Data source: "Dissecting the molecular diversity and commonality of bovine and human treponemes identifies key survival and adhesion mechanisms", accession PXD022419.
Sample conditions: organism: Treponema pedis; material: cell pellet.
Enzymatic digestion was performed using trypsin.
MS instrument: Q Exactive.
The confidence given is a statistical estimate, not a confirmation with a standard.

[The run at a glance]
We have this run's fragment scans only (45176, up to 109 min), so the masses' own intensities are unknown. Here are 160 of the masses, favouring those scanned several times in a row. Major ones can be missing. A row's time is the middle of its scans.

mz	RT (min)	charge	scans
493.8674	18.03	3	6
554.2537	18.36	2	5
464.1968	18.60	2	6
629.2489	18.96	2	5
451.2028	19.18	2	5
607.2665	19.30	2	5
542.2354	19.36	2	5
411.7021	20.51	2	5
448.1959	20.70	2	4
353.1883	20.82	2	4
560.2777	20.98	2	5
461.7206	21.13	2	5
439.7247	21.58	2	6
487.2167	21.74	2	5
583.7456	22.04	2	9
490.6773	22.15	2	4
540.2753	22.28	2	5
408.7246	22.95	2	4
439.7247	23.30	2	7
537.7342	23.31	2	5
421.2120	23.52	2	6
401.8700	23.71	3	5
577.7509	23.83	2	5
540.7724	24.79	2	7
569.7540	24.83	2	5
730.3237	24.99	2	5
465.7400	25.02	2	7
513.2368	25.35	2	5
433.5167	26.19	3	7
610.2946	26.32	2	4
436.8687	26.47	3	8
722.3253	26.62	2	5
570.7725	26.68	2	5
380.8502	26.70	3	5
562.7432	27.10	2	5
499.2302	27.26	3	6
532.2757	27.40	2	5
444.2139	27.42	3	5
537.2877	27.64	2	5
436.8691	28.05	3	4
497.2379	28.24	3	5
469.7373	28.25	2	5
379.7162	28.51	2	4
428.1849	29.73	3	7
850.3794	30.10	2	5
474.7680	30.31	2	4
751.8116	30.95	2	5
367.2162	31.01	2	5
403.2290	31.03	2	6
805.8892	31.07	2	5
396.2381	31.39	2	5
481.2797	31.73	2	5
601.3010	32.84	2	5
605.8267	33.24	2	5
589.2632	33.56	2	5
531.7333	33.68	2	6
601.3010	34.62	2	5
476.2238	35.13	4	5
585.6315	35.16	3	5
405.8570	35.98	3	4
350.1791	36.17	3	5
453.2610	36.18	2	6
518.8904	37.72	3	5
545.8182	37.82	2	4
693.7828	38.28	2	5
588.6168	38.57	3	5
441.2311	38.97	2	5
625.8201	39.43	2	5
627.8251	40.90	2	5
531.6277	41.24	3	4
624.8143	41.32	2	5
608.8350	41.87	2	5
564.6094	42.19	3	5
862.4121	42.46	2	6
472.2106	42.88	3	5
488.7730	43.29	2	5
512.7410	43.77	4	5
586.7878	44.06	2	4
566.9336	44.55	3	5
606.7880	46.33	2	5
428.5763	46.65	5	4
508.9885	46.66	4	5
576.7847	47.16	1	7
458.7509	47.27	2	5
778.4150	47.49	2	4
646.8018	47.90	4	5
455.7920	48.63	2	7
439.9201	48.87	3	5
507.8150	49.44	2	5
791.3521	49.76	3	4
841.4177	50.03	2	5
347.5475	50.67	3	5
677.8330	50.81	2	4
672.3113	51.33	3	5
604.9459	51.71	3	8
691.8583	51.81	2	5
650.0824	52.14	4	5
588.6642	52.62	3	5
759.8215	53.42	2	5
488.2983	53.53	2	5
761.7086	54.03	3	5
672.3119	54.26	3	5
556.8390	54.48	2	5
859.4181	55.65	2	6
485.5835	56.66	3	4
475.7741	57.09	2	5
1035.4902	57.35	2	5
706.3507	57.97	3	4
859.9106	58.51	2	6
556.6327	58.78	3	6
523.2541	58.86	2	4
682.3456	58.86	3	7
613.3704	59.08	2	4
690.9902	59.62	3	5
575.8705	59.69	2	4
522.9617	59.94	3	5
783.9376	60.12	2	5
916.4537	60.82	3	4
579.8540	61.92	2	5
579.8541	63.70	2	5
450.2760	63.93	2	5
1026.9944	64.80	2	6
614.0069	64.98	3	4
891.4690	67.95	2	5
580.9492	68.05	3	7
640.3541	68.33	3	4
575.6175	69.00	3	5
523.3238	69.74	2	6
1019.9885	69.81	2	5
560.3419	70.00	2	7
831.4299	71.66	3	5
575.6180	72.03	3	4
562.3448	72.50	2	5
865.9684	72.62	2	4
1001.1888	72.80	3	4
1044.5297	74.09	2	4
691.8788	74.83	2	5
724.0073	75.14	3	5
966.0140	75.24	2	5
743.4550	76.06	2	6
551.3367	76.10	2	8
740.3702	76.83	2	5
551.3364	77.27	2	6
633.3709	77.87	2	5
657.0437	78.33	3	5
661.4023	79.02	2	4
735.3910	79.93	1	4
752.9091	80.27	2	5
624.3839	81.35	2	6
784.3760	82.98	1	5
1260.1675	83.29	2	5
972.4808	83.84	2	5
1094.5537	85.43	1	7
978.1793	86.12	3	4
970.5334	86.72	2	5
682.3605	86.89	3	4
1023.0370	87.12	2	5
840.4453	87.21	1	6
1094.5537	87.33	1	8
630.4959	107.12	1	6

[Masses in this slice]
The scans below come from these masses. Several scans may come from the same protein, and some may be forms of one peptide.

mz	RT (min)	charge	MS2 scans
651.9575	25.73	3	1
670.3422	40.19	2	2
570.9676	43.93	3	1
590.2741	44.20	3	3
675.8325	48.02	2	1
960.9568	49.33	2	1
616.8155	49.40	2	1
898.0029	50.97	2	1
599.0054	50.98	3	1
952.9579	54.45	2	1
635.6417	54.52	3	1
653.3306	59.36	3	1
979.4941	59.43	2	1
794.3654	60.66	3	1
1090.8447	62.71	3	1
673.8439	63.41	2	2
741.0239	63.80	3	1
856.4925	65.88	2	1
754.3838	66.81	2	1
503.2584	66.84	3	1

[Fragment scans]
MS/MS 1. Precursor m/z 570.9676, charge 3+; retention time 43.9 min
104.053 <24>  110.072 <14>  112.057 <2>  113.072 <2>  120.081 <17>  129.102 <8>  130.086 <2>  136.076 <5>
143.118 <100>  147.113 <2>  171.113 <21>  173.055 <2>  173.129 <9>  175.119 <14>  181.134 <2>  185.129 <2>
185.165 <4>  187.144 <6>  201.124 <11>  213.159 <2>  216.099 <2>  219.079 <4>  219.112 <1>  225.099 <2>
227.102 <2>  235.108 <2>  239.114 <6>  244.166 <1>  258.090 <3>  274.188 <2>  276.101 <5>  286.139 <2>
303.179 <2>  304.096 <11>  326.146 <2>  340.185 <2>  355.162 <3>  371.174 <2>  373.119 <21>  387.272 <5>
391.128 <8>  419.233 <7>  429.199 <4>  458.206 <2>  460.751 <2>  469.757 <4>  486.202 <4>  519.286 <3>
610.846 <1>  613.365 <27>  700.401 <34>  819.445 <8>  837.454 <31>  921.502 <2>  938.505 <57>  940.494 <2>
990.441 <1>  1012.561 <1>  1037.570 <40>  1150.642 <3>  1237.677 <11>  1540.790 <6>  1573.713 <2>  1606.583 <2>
Ion assignments:
175.119,y1 +R
274.188,y2 +V
387.272,y3 +I
613.365,y5 +PE
700.401,y6 +S
837.454,y7 +H
419.233,y7^2
938.505,y8 +T
469.757,y8^2
1037.570,y9 +V
519.286,y9^2
1150.642,y10 +I
1237.677,y11 +S
1540.790,y14 +DGM
171.113,b2 +AV
286.139,b3 +D
819.445,y7-H2O
460.751,y8-H2O^2
143.118,a2
173.055,int DG
173.129,int SI-CO
185.165,int IV-CO
201.124,int SI
213.159,int IV
219.079,int MS
225.099,int HS
227.102,int PE
239.114,int TH
258.090,int GMS-H2O
276.101,int GMS
304.096,int DGM
326.146,int THS
340.185,int PEI
391.128,int DGMS
104.053,imm M
110.072,imm H
Shortlist:
- AVDGMSIVTHSPEIVR 0.99
Source protein: Hydrogenase, Fe-only (TPE_0919, S5ZTE2, Treponema pedis)

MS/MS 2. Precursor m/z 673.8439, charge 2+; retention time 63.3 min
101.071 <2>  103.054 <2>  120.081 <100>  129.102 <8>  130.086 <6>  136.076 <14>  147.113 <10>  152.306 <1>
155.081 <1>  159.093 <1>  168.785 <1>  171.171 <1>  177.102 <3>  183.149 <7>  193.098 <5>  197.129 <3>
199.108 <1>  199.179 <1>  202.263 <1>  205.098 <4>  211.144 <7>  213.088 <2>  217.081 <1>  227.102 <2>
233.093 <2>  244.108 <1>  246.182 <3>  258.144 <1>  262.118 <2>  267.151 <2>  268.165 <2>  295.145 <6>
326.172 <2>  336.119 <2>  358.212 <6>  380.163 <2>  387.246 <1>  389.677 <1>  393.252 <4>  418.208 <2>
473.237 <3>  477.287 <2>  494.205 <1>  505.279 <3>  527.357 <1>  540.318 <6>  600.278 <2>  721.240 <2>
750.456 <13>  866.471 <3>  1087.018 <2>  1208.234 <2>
Ion assignments:
147.113,y1 +K
246.182,y2 +V
393.252,y3 +F
540.318,y4 +F
750.456,y6 +PI
262.118,b3 +GGF
129.102,y1-H2O
130.086,y1-NH3
244.108,b3-H2O
177.102,int GF-CO
183.149,int PI-CO
205.098,int GF
211.144,int PI
213.088,int DP
267.151,int FF-CO
295.145,int FF
326.172,int DPI
336.119,int GYD
358.212,int PIF
473.237,int DPIF
505.279,int PIFF
120.081,imm F
136.076,imm Y
Shortlist:
- GGFGYDPIFFVK 0.99
Source protein: dITP/XTP pyrophosphatase (TPE_0750, S6A349, Treponema pedis)

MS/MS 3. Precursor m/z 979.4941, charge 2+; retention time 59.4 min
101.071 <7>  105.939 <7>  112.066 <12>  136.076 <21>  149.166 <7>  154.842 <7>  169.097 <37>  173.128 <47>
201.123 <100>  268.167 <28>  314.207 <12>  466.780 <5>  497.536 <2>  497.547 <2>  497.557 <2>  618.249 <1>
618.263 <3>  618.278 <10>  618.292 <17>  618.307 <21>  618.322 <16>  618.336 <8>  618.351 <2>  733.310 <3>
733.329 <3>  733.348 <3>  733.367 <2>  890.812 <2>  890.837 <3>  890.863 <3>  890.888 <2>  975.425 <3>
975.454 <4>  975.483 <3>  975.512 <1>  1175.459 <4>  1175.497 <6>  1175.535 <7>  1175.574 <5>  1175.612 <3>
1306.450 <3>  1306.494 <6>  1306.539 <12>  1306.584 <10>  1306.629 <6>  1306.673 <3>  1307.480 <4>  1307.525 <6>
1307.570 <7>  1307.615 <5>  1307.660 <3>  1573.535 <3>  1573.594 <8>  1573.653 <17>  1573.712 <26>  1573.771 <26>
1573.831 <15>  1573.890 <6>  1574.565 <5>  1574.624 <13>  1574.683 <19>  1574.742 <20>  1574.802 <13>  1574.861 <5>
Ion assignments:
618.307,y5
733.329,y6 +D
975.454,y8 +LE
1175.535,y10 +AE
1306.584,y11 +M
201.123,b2 +TV
314.207,b3 +I
173.128,a2
268.167,int PAV
Shortlist:
- TVIAPAVMAELEDSPC(cam)VR 0.90
Source protein: Hydrogenase, Fe-only (TPE_0919, S5ZTE2, Treponema pedis)

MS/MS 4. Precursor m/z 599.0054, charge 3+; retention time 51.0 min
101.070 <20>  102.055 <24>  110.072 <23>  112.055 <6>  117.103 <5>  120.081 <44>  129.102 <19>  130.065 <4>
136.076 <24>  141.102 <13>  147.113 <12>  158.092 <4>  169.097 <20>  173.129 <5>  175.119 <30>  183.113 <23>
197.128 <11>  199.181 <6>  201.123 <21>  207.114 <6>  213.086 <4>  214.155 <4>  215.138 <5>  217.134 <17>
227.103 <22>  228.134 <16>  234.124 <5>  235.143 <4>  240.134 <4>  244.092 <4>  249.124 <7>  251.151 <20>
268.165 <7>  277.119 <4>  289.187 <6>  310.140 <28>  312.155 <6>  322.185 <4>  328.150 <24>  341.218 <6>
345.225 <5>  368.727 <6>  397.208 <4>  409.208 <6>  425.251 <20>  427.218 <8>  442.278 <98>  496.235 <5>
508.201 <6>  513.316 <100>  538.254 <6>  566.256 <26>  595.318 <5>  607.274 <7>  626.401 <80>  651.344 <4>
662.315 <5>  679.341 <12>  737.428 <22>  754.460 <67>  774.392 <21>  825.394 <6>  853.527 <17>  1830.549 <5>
Ion assignments:
175.119,y1 +R
345.225,y3 +AV
442.278,y4 +P
513.316,y5 +A
626.401,y6 +I
754.460,y7 +Q
853.527,y8 +V
201.123,b2 +LS
427.218,b4 +EP
158.092,y1-NH3
425.251,y4-NH3
737.428,y7-NH3
183.113,b2-H2O
312.155,b3-H2O
409.208,b4-H2O
538.254,b5-H2O
825.394,b8-H2O
173.129,a2
141.102,int AP-CO
169.097,int AP
227.103,int EP
228.134,int VQ
240.134,int APA
268.165,int PAV
310.140,int PET-H2O
328.150,int PET
341.218,int VQI
101.070,imm Q
102.055,imm E
Shortlist:
- LSEPETVSVVQIAPAVR 0.99
Source protein: Hydrogenase, Fe-only (TPE_0919, S5ZTE2, Treponema pedis)

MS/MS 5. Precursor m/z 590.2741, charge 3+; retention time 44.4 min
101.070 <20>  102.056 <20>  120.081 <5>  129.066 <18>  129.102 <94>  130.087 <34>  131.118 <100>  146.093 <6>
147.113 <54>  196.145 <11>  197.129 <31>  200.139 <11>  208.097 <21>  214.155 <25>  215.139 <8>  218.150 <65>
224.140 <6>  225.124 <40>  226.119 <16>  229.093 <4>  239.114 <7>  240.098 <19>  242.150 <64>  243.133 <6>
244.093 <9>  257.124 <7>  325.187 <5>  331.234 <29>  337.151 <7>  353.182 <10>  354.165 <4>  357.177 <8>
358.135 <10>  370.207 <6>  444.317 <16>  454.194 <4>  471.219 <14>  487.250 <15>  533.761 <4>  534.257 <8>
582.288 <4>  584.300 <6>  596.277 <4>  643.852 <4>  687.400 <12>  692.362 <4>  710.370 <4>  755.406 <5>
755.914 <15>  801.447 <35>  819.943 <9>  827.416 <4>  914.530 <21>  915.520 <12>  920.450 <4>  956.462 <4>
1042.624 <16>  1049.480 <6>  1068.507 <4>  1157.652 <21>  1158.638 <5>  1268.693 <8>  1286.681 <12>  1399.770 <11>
Ion assignments: none made
Shortlist: not identified
Part of the spectrum fits: LQQLEDKLNNELLAK (3+), giving y1 147.113, y2 218.150, b2 242.150, y3 331.234, b3 370.207, y4 444.317, y6 687.400, y7 801.447, y8 914.530, y9 1042.624, y10 1157.652

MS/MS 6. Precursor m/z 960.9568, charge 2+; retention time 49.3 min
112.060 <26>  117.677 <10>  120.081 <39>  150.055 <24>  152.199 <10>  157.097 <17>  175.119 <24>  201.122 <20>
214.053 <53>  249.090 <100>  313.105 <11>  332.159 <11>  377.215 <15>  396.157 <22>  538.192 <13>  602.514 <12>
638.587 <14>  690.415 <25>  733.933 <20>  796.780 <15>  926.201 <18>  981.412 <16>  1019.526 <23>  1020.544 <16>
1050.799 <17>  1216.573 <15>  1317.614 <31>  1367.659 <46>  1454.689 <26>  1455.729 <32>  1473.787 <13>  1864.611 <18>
Ion assignments:
175.119,y1 +R
377.215,y3 +TT
690.415,y6 +TVI
1019.526,y9 +DVD
1367.659,y12 +GYQ
1454.689,y13 +S
249.090,b2 +TM(ox)
396.157,b3 +F
332.159,b3-CH4SO
201.122,int TV
120.081,imm F
Shortlist:
- TM(ox)FASGYQDVDTVITTR 0.99
Source protein: Hydrogenase, Fe-only (TPE_0919, S5ZTE2, Treponema pedis)

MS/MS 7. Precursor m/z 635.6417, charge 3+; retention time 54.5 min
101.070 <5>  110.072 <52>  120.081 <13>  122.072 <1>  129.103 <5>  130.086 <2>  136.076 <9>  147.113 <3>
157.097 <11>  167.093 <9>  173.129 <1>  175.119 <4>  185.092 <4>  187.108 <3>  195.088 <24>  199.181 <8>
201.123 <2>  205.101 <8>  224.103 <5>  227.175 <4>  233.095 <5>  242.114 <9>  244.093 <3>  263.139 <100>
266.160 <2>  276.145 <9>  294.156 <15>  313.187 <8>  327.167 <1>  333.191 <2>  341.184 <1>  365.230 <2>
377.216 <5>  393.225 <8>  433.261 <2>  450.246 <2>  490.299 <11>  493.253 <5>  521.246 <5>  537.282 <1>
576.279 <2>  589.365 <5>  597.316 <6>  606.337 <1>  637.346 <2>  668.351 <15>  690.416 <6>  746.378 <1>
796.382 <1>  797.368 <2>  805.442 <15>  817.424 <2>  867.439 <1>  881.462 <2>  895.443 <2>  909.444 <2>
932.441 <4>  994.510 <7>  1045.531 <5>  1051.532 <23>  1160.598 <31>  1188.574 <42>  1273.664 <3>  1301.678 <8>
Against scan 6, the neutral mass is about 16.00 Da lighter. Recurring here: scan 6's y1, y3 and y6. Moved by the same mass: scan 6's b2 to 233.095.
Ion assignments:
175.119,y1 +R
377.216,y3 +TT
490.299,y4 +I
589.365,y5 +V
690.416,y6 +T
805.442,y7 +D
233.095,b2 +TM
205.101,a2
101.070,imm Q
120.081,imm F
136.076,imm Y
Shortlist:
- TMFASGYQDVDTVITTR 0.90
Source protein: Hydrogenase, Fe-only (TPE_0919, S5ZTE2, Treponema pedis)

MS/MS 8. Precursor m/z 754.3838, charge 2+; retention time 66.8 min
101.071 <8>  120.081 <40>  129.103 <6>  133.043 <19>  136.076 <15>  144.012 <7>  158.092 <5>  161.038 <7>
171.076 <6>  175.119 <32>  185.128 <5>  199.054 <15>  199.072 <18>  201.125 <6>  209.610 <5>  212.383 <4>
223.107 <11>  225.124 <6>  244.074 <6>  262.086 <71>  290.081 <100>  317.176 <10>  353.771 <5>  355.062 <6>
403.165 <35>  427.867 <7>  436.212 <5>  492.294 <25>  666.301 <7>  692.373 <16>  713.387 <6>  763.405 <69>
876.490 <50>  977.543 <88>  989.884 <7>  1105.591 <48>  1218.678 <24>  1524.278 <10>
Ion assignments:
175.119,y1 +R
492.294,y4 +FGL
692.373,y6 +AE
763.405,y7 +A
876.490,y8 +L
977.543,y9 +T
1218.678,y11 +LQ
290.081,b2 +C(cam)E
403.165,b3 +L
158.092,y1-NH3
133.043,a1
262.086,a2
185.128,int LA
101.071,imm Q
120.081,imm F
Shortlist:
- C(cam)ELQTLAAEFGLR 0.99
Source protein: Hydrogenase, Fe-only (TPE_0919, S5ZTE2, Treponema pedis)

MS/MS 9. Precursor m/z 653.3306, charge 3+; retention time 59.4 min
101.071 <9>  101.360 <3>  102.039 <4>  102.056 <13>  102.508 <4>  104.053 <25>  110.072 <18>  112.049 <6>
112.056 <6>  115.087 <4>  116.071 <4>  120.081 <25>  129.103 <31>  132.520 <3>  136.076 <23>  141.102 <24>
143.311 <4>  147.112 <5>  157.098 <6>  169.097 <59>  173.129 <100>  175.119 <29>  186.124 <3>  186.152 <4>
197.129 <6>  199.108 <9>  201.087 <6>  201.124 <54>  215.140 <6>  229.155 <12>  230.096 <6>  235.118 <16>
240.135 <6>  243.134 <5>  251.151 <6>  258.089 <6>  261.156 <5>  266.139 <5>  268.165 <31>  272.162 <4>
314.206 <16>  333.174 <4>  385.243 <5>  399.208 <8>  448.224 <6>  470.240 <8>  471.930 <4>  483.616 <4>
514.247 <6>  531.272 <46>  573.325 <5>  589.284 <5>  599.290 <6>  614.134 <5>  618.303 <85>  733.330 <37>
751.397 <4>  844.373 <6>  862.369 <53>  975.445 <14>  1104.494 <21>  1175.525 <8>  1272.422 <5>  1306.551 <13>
The same neutral mass as scan 3, in a different charge state and at about the same time. Shared peaks include scan 3's b2, b3, y5, y6, y8 and y10.
Ion assignments:
175.119,y1 +R
531.272,y4 +PC(cam)V
266.139,y4^2
618.303,y5 +S
733.330,y6 +D
862.369,y7 +E
975.445,y8 +L
1104.494,y9 +E
1175.525,y10 +A
1306.551,y11 +M
201.124,b2 +TV
314.206,b3 +I
385.243,b4 +A
514.247,y4-NH3
844.373,y7-H2O
173.129,a2
141.102,int AP-CO
169.097,int AP
201.087,int AE
215.140,int EL-CO
230.096,int PC(cam)-CO
240.135,int APA
243.134,int EL
258.089,int PC(cam)
268.165,int PAV
399.208,int PAVM
470.240,int PAVMA
102.056,imm E
104.053,imm M
Shortlist:
- TVIAPAVMAELEDSPC(cam)VR 0.99
Source protein: Hydrogenase, Fe-only (TPE_0919, S5ZTE2, Treponema pedis)

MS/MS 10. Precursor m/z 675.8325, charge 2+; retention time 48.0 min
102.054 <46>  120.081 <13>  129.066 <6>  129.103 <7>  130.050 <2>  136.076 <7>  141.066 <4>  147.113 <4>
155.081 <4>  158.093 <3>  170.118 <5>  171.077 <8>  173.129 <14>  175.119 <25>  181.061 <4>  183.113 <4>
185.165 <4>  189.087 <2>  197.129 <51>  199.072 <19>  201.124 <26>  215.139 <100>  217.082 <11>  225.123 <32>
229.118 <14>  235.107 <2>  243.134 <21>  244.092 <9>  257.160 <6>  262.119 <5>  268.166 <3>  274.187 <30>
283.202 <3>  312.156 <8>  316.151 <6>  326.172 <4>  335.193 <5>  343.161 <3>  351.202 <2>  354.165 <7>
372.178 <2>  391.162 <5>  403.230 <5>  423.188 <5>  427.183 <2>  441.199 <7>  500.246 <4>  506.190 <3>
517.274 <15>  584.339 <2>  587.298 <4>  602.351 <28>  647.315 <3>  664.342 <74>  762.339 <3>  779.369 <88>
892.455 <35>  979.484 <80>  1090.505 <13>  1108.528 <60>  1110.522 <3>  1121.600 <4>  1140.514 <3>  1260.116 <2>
Ion assignments:
175.119,y1 +R
274.187,y2 +V
403.230,y3 +E
517.274,y4 +N
664.342,y5 +F
779.369,y6 +D
892.455,y7 +L
979.484,y8 +S
1108.528,y9 +E
243.134,b2 +EL
372.178,b3 +E
158.093,y1-NH3
257.160,y2-NH3
500.246,y4-NH3
647.315,y5-NH3
762.339,y6-NH3
225.123,b2-H2O
354.165,b3-H2O
441.199,b4-H2O
102.054,a1
215.139,a2
173.129,int SL-CO
183.113,int SL-H2O
189.087,int ES-CO
199.072,int ES-H2O
201.124,int SL
217.082,int ES
229.118,int LD
244.092,int NE
262.119,int FN
316.151,int SLD
343.161,int NEV
391.162,int FNE
506.190,int DFNE
120.081,imm F
Shortlist:
- ELESLDFNEVR 0.99
Source protein: Hydrogenase, Fe-only (TPE_0919, S5ZTE2, Treponema pedis)

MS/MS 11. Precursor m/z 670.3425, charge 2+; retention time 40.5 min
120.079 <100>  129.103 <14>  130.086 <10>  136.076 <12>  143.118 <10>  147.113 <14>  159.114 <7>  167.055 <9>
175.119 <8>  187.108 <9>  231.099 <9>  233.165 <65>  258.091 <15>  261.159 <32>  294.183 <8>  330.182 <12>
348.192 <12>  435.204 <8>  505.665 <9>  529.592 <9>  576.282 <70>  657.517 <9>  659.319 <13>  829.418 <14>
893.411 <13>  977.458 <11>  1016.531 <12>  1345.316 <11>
Ion assignments:
147.113,y1 +K
576.282,y5
261.159,b2 +IF
348.192,b3 +S
129.103,y1-H2O
130.086,y1-NH3
659.319,y6-CH4SO
330.182,b3-H2O
233.165,a2
159.114,int SV-CO
187.108,int SV
258.091,int PC(cam)
120.079,imm F
Shortlist:
- IFSVAVM(ox)PC(cam)TAK 0.90
Source protein: Hydrogenase, Fe-only (TPE_0919, S5ZTE2, Treponema pedis)

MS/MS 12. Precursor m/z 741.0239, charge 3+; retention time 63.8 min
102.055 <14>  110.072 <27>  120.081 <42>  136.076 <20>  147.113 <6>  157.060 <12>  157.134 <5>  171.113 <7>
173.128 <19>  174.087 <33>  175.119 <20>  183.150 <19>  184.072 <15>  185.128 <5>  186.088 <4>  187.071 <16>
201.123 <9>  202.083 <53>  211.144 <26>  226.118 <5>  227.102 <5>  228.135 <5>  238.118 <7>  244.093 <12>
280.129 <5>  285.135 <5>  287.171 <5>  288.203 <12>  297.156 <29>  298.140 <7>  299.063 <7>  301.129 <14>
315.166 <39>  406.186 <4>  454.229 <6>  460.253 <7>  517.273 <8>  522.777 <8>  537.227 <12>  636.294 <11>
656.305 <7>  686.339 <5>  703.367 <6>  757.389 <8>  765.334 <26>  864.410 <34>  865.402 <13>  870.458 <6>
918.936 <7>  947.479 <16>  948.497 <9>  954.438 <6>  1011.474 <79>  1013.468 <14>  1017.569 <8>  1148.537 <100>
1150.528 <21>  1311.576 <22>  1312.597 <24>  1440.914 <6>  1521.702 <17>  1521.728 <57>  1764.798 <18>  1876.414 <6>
Ion assignments:
175.119,y1 +R
406.186,y3 +AC(cam)
537.227,y4 +M
636.294,y5 +V
765.334,y6 +E
864.410,y7 +V
1011.474,y8 +F
1148.537,y9 +H
1311.576,y10 +Y
656.305,y10^2
1521.728,y12 +PL
1764.798,y15 +GGE
202.083,b2 +NS
315.166,b3 +I
184.072,b2-H2O
297.156,b3-H2O
298.140,b3-NH3
174.087,a2
287.171,a3
157.134,int IA-CO
173.128,int SI-CO
183.150,int PL-CO
185.128,int IA
186.088,int AGG
187.071,int GE
201.123,int SI
211.144,int PL
227.102,int EP
244.093,int GGE
285.135,int HF
301.129,int YH
102.055,imm E
110.072,imm H
120.081,imm F
136.076,imm Y
Shortlist:
- NSIAAGGEPLYHFVEVMAC(cam)R 0.99
Source protein: Hydrogenase, Fe-only (TPE_0919, S5ZTE2, Treponema pedis)

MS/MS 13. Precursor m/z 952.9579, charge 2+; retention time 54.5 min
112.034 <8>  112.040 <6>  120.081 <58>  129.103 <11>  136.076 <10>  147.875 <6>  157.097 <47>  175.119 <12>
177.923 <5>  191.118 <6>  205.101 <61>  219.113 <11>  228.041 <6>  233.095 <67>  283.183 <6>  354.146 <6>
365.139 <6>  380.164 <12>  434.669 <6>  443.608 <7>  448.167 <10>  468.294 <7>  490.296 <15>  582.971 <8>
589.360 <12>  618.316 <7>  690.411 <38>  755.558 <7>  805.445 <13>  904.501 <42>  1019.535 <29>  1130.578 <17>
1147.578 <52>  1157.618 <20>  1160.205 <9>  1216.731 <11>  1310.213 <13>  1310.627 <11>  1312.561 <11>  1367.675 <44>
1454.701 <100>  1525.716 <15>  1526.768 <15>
The same neutral mass as scan 7, in a different charge state and at about the same time. Recurring here: scan 7's b2, y1, y4, y5, y6 and y7.
Ion assignments:
175.119,y1 +R
490.296,y4 +ITT
589.360,y5 +V
690.411,y6 +T
805.445,y7 +D
904.501,y8 +V
1019.535,y9 +D
1147.578,y10 +Q
1367.675,y12 +GY
1454.701,y13 +S
233.095,b2 +TM
380.164,b3 +F
1130.578,y10-NH3
205.101,a2
191.118,int FA-CO
219.113,int FA
120.081,imm F
136.076,imm Y
Shortlist:
- TMFASGYQDVDTVITTR 0.99
Source protein: Hydrogenase, Fe-only (TPE_0919, S5ZTE2, Treponema pedis)

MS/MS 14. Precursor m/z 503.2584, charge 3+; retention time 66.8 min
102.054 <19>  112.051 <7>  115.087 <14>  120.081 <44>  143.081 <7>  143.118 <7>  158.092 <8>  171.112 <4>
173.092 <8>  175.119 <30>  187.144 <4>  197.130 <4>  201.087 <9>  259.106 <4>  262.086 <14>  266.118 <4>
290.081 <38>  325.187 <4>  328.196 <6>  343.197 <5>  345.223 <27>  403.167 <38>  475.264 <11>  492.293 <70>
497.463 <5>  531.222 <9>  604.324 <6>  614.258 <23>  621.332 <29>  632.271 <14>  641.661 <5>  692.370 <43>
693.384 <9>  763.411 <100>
Same neutral mass as scan 8, at another charge and at about the same time. The peaks in common include scan 8's b2, b3, y1, y4, y6 and y7.
Ion assignments:
175.119,y1 +R
345.223,y3 +GL
492.293,y4 +F
621.332,y5 +E
692.370,y6 +A
763.411,y7 +A
290.081,b2 +C(cam)E
403.167,b3 +L
531.222,b4 +Q
632.271,b5 +T
158.092,y1-NH3
328.196,y3-NH3
475.264,y4-NH3
614.258,b5-H2O
262.086,a2
115.087,int AA-CO
143.081,int AA
143.118,int GL-CO
171.112,int GL
173.092,int AE-CO
201.087,int AE
325.187,int LQT-H2O
343.197,int LQT
102.054,imm E
120.081,imm F
Shortlist:
- C(cam)ELQTLAAEFGLR 0.99
Source protein: Hydrogenase, Fe-only (TPE_0919, S5ZTE2, Treponema pedis)

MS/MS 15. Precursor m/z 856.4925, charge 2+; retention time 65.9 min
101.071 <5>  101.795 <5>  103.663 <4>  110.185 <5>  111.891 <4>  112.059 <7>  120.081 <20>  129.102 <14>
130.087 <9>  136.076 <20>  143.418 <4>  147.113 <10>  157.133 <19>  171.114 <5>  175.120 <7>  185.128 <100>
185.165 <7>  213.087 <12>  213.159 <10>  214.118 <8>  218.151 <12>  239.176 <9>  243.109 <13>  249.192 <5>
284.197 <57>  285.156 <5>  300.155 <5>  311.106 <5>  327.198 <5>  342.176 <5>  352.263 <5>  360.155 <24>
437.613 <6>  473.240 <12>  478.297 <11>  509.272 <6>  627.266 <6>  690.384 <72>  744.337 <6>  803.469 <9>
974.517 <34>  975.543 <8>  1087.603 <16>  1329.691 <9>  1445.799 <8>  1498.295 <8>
Ion assignments:
147.113,y1 +K
218.151,y2 +A
478.297,y4 +FL
690.384,y6 +PD
803.469,y7 +L
974.517,y9 +GN
1087.603,y10 +L
1329.691,y12 +NQ
185.128,b2 +IA
284.197,b3 +V
129.102,y1-H2O
130.087,y1-NH3
157.133,a2
171.114,int AV
213.087,int PD
214.118,int VN
243.109,int NQ
285.156,int LGN
342.176,int VNQ
360.155,int PDF
473.240,int LPDF
101.071,imm Q
120.081,imm F
Shortlist:
- IAVVNQLGNLPDFLAK 0.99
Source protein: Hydrogenase, Fe-only (TPE_0919, S5ZTE2, Treponema pedis)

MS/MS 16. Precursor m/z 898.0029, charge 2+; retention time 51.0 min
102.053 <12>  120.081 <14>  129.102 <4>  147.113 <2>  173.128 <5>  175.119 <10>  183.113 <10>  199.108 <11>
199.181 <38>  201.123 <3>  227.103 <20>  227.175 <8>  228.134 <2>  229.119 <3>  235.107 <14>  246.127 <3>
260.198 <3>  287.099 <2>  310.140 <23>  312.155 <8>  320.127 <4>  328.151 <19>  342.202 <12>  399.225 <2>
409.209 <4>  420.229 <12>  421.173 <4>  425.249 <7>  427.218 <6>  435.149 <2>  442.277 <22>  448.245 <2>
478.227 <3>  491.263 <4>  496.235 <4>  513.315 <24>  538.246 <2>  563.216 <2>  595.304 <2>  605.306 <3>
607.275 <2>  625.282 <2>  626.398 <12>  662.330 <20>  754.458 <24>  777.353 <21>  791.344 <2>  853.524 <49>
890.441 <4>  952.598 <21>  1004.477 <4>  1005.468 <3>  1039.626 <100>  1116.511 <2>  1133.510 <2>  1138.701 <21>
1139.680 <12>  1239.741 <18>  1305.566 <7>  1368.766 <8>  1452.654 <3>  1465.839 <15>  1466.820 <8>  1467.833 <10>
Same neutral mass as scan 4, in a different charge state and at about the same time. The peaks in common include scan 4's b2, b4, y1, y4, y5, y6, y7 and y8.
Ion assignments:
175.119,y1 +R
442.277,y4 +PAV
513.315,y5 +A
626.398,y6 +I
754.458,y7 +Q
853.524,y8 +V
952.598,y9 +V
1039.626,y10 +S
1138.701,y11 +V
1239.741,y12 +T
1465.839,y14 +PE
201.123,b2 +LS
427.218,b4 +EP
425.249,y4-NH3
183.113,b2-H2O
312.155,b3-H2O
409.209,b4-H2O
538.246,b5-H2O
173.128,a2
399.225,a4
199.108,int EP-CO
227.103,int EP
228.134,int VQ
310.140,int PET-H2O
328.151,int PET
Shortlist:
- LSEPETVSVVQIAPAVR 0.99
Source protein: Hydrogenase, Fe-only (TPE_0919, S5ZTE2, Treponema pedis)
Likely interfering peptide: IIDFGDENIDGNAC(cam)LK (2+), giving y1 147.113, b2 227.175, y2 260.198, b3 342.202, y3 420.229, y4 491.263, y5 605.306, y6 662.330, y7 777.353, y8 890.441, y9 1004.477, y12 1305.566

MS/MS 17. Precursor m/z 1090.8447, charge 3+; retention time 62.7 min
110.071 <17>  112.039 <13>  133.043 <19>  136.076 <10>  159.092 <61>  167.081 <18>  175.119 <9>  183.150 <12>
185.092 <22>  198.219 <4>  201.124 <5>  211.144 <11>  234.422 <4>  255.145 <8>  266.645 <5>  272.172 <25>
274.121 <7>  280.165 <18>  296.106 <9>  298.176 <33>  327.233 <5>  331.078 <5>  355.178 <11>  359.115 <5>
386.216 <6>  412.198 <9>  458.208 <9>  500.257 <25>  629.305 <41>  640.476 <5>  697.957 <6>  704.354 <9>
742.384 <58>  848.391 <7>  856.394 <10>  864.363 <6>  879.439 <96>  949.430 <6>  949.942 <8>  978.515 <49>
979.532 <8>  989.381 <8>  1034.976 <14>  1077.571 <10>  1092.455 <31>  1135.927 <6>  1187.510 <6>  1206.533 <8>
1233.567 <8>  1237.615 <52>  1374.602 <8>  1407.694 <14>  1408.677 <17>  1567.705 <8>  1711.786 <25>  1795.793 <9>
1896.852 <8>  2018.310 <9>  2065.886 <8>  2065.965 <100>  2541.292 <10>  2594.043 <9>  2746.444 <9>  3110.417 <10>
Ion assignments:
175.119,y1 +R
272.172,y2 +P
386.216,y3 +N
500.257,y4 +N
629.305,y5 +E
742.384,y6 +L
879.439,y7 +H
978.515,y8 +V
1077.571,y9 +V
1237.615,y10 +C(cam)
1407.694,y12 +GL
704.354,y12^2
1711.786,y15 +GSC(cam)
856.394,y15^2
949.430,y16^2 +W
2065.965,y18 +PA
211.144,b2 +IP
298.176,b3 +S
848.391,b7
1092.455,b9 +ED
255.145,y2-NH3
280.165,b3-H2O
183.150,a2
167.081,int PS-H2O
185.092,int PS
201.124,int SL
274.121,int LC(cam)
355.178,int PAW
412.198,int PAWG
458.208,int PSLC(cam)
110.071,imm H
133.043,imm C(cam)
136.076,imm Y
159.092,imm W
Shortlist:
- IPSLC(cam)YNEDLPAWGSC(cam)GLC(cam)VVHLENNPR 0.99
Source protein: Hydrogenase, Fe-only (TPE_0919, S5ZTE2, Treponema pedis)

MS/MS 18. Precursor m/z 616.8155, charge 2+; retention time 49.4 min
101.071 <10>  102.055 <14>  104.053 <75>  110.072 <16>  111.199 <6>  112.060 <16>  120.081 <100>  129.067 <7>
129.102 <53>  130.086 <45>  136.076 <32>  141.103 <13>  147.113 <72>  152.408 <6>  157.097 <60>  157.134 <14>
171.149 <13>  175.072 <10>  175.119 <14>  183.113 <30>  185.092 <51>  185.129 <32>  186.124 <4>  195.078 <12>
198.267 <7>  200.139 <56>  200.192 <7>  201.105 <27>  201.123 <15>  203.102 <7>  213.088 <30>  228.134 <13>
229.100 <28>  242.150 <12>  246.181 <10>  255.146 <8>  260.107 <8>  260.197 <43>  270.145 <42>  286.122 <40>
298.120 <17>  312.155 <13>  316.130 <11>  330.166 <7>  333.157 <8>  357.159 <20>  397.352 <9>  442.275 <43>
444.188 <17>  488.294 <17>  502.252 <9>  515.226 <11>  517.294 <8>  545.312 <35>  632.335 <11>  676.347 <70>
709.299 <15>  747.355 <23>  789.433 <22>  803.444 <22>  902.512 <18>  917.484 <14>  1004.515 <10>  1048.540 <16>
Ion assignments:
147.113,y1 +K
260.197,y2 +I
488.294,y4 +PM
545.312,y5 +G
676.347,y6 +M
789.433,y7 +I
917.484,y8 +Q
1048.540,y9 +M
185.092,b2 +SP
316.130,b3 +M
444.188,b4 +Q
129.102,y1-H2O
130.086,y1-NH3
330.166,y6-NH3^2
298.120,b3-H2O
157.097,a2
286.122,int MGP
357.159,int PMQ
101.071,imm Q
104.053,imm M
Shortlist:
- SPMQIMGPMIK 0.99
Source protein: Hydrogenase, Fe-only (TPE_0919, S5ZTE2, Treponema pedis)

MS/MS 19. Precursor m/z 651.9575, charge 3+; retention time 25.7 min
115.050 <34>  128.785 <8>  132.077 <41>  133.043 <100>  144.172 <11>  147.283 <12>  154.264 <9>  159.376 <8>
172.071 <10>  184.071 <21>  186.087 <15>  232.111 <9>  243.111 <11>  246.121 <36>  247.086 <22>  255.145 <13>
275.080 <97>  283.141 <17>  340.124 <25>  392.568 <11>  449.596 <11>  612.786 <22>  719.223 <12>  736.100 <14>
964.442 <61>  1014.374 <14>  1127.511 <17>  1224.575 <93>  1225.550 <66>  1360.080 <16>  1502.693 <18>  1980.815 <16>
Ion assignments:
964.442,y8
1127.511,y9 +Y
1224.575,y10 +P
612.786,y10^2
115.050,b2 +GG
275.080,b3 +C(cam)
247.086,a3
172.071,int GGG
283.141,int GQP
133.043,imm C(cam)
Shortlist:
- GGC(cam)VGGGGQPYGC(cam)TDEVRK 0.90
Source protein: Hydrogenase, Fe-only (TPE_0919, S5ZTE2, Treponema pedis)

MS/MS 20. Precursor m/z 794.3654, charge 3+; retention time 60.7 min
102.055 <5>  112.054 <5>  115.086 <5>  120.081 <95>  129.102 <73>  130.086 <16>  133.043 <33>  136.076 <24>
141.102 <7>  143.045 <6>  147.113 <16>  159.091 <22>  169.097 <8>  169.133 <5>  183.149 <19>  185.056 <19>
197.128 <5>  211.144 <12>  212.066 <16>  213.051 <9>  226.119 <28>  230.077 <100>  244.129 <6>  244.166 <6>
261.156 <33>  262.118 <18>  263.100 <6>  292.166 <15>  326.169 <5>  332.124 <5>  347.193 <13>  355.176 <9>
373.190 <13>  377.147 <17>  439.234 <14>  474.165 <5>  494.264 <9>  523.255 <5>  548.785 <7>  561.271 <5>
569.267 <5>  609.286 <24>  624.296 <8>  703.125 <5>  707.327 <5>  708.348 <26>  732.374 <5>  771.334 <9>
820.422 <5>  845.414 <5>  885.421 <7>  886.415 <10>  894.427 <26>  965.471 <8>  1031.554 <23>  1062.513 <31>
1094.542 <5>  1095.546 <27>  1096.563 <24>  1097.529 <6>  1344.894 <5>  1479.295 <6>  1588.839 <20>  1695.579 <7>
Ion assignments:
147.113,y1 +K
347.193,y3 +AE
494.264,y4 +F
609.286,y5 +D
708.348,y6 +V
894.427,y7 +W
965.471,y8 +A
1062.513,y9 +P
292.166,b2 +YK
439.234,b3 +F
129.102,y1-H2O
130.086,y1-NH3
523.255,y9-NH3^2
355.176,int PAW
373.190,int FPQ
569.267,int PAWVD
102.055,imm E
120.081,imm F
133.043,imm C(cam)
136.076,imm Y
159.091,imm W
Shortlist:
- YKFPQFTSC(cam)C(cam)PAWVDFAEK 0.99
Source protein: Hydrogenase, Fe-only (TPE_0919, S5ZTE2, Treponema pedis)

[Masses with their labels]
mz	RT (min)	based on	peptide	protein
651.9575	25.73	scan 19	GGC(cam)VGGGGQPYGC(cam)TDEVRK	Hydrogenase, Fe-only (S5ZTE2)
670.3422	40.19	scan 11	IFSVAVM(ox)PC(cam)TAK	Hydrogenase, Fe-only (S5ZTE2)
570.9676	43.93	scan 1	AVDGMSIVTHSPEIVR	Hydrogenase, Fe-only (S5ZTE2)
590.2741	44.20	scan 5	unlabelled	-
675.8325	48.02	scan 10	ELESLDFNEVR	Hydrogenase, Fe-only (S5ZTE2)
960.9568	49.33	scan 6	TM(ox)FASGYQDVDTVITTR	Hydrogenase, Fe-only (S5ZTE2)
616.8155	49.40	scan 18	SPMQIMGPMIK	Hydrogenase, Fe-only (S5ZTE2)
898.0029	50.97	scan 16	LSEPETVSVVQIAPAVR	Hydrogenase, Fe-only (S5ZTE2)
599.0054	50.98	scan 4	LSEPETVSVVQIAPAVR	Hydrogenase, Fe-only (S5ZTE2)
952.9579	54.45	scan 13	TMFASGYQDVDTVITTR	Hydrogenase, Fe-only (S5ZTE2)
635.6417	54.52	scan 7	TMFASGYQDVDTVITTR	Hydrogenase, Fe-only (S5ZTE2)
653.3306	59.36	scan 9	TVIAPAVMAELEDSPC(cam)VR	Hydrogenase, Fe-only (S5ZTE2)
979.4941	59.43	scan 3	TVIAPAVMAELEDSPC(cam)VR	Hydrogenase, Fe-only (S5ZTE2)
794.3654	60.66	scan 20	YKFPQFTSC(cam)C(cam)PAWVDFAEK	Hydrogenase, Fe-only (S5ZTE2)
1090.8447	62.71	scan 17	IPSLC(cam)YNEDLPAWGSC(cam)GLC(cam)VVHLENNPR	Hydrogenase, Fe-only (S5ZTE2)
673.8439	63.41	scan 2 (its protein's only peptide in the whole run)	GGFGYDPIFFVK	dITP/XTP pyrophosphatase (S6A349) (rests on one peptide)
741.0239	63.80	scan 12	NSIAAGGEPLYHFVEVMAC(cam)R	Hydrogenase, Fe-only (S5ZTE2)
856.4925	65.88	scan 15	IAVVNQLGNLPDFLAK	Hydrogenase, Fe-only (S5ZTE2)
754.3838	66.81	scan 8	C(cam)ELQTLAAEFGLR	Hydrogenase, Fe-only (S5ZTE2)
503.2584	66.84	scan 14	C(cam)ELQTLAAEFGLR	Hydrogenase, Fe-only (S5ZTE2)

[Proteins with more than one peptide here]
- Scans 1, 3, 4, 6, 7, 8, 9, 10, 11, 12, 13, 14, 15, 16, 17, 18, 19 and 20: 13 peptides of Hydrogenase, Fe-only (TPE_0919, S5ZTE2, Treponema pedis). These scans cover residues 33-60, 69-84, 110-122, 177-194, 220-236, 294-312, 326-336, 350-361, 370-386, 443-453, 472-487 and 490-528 of its 594 residues.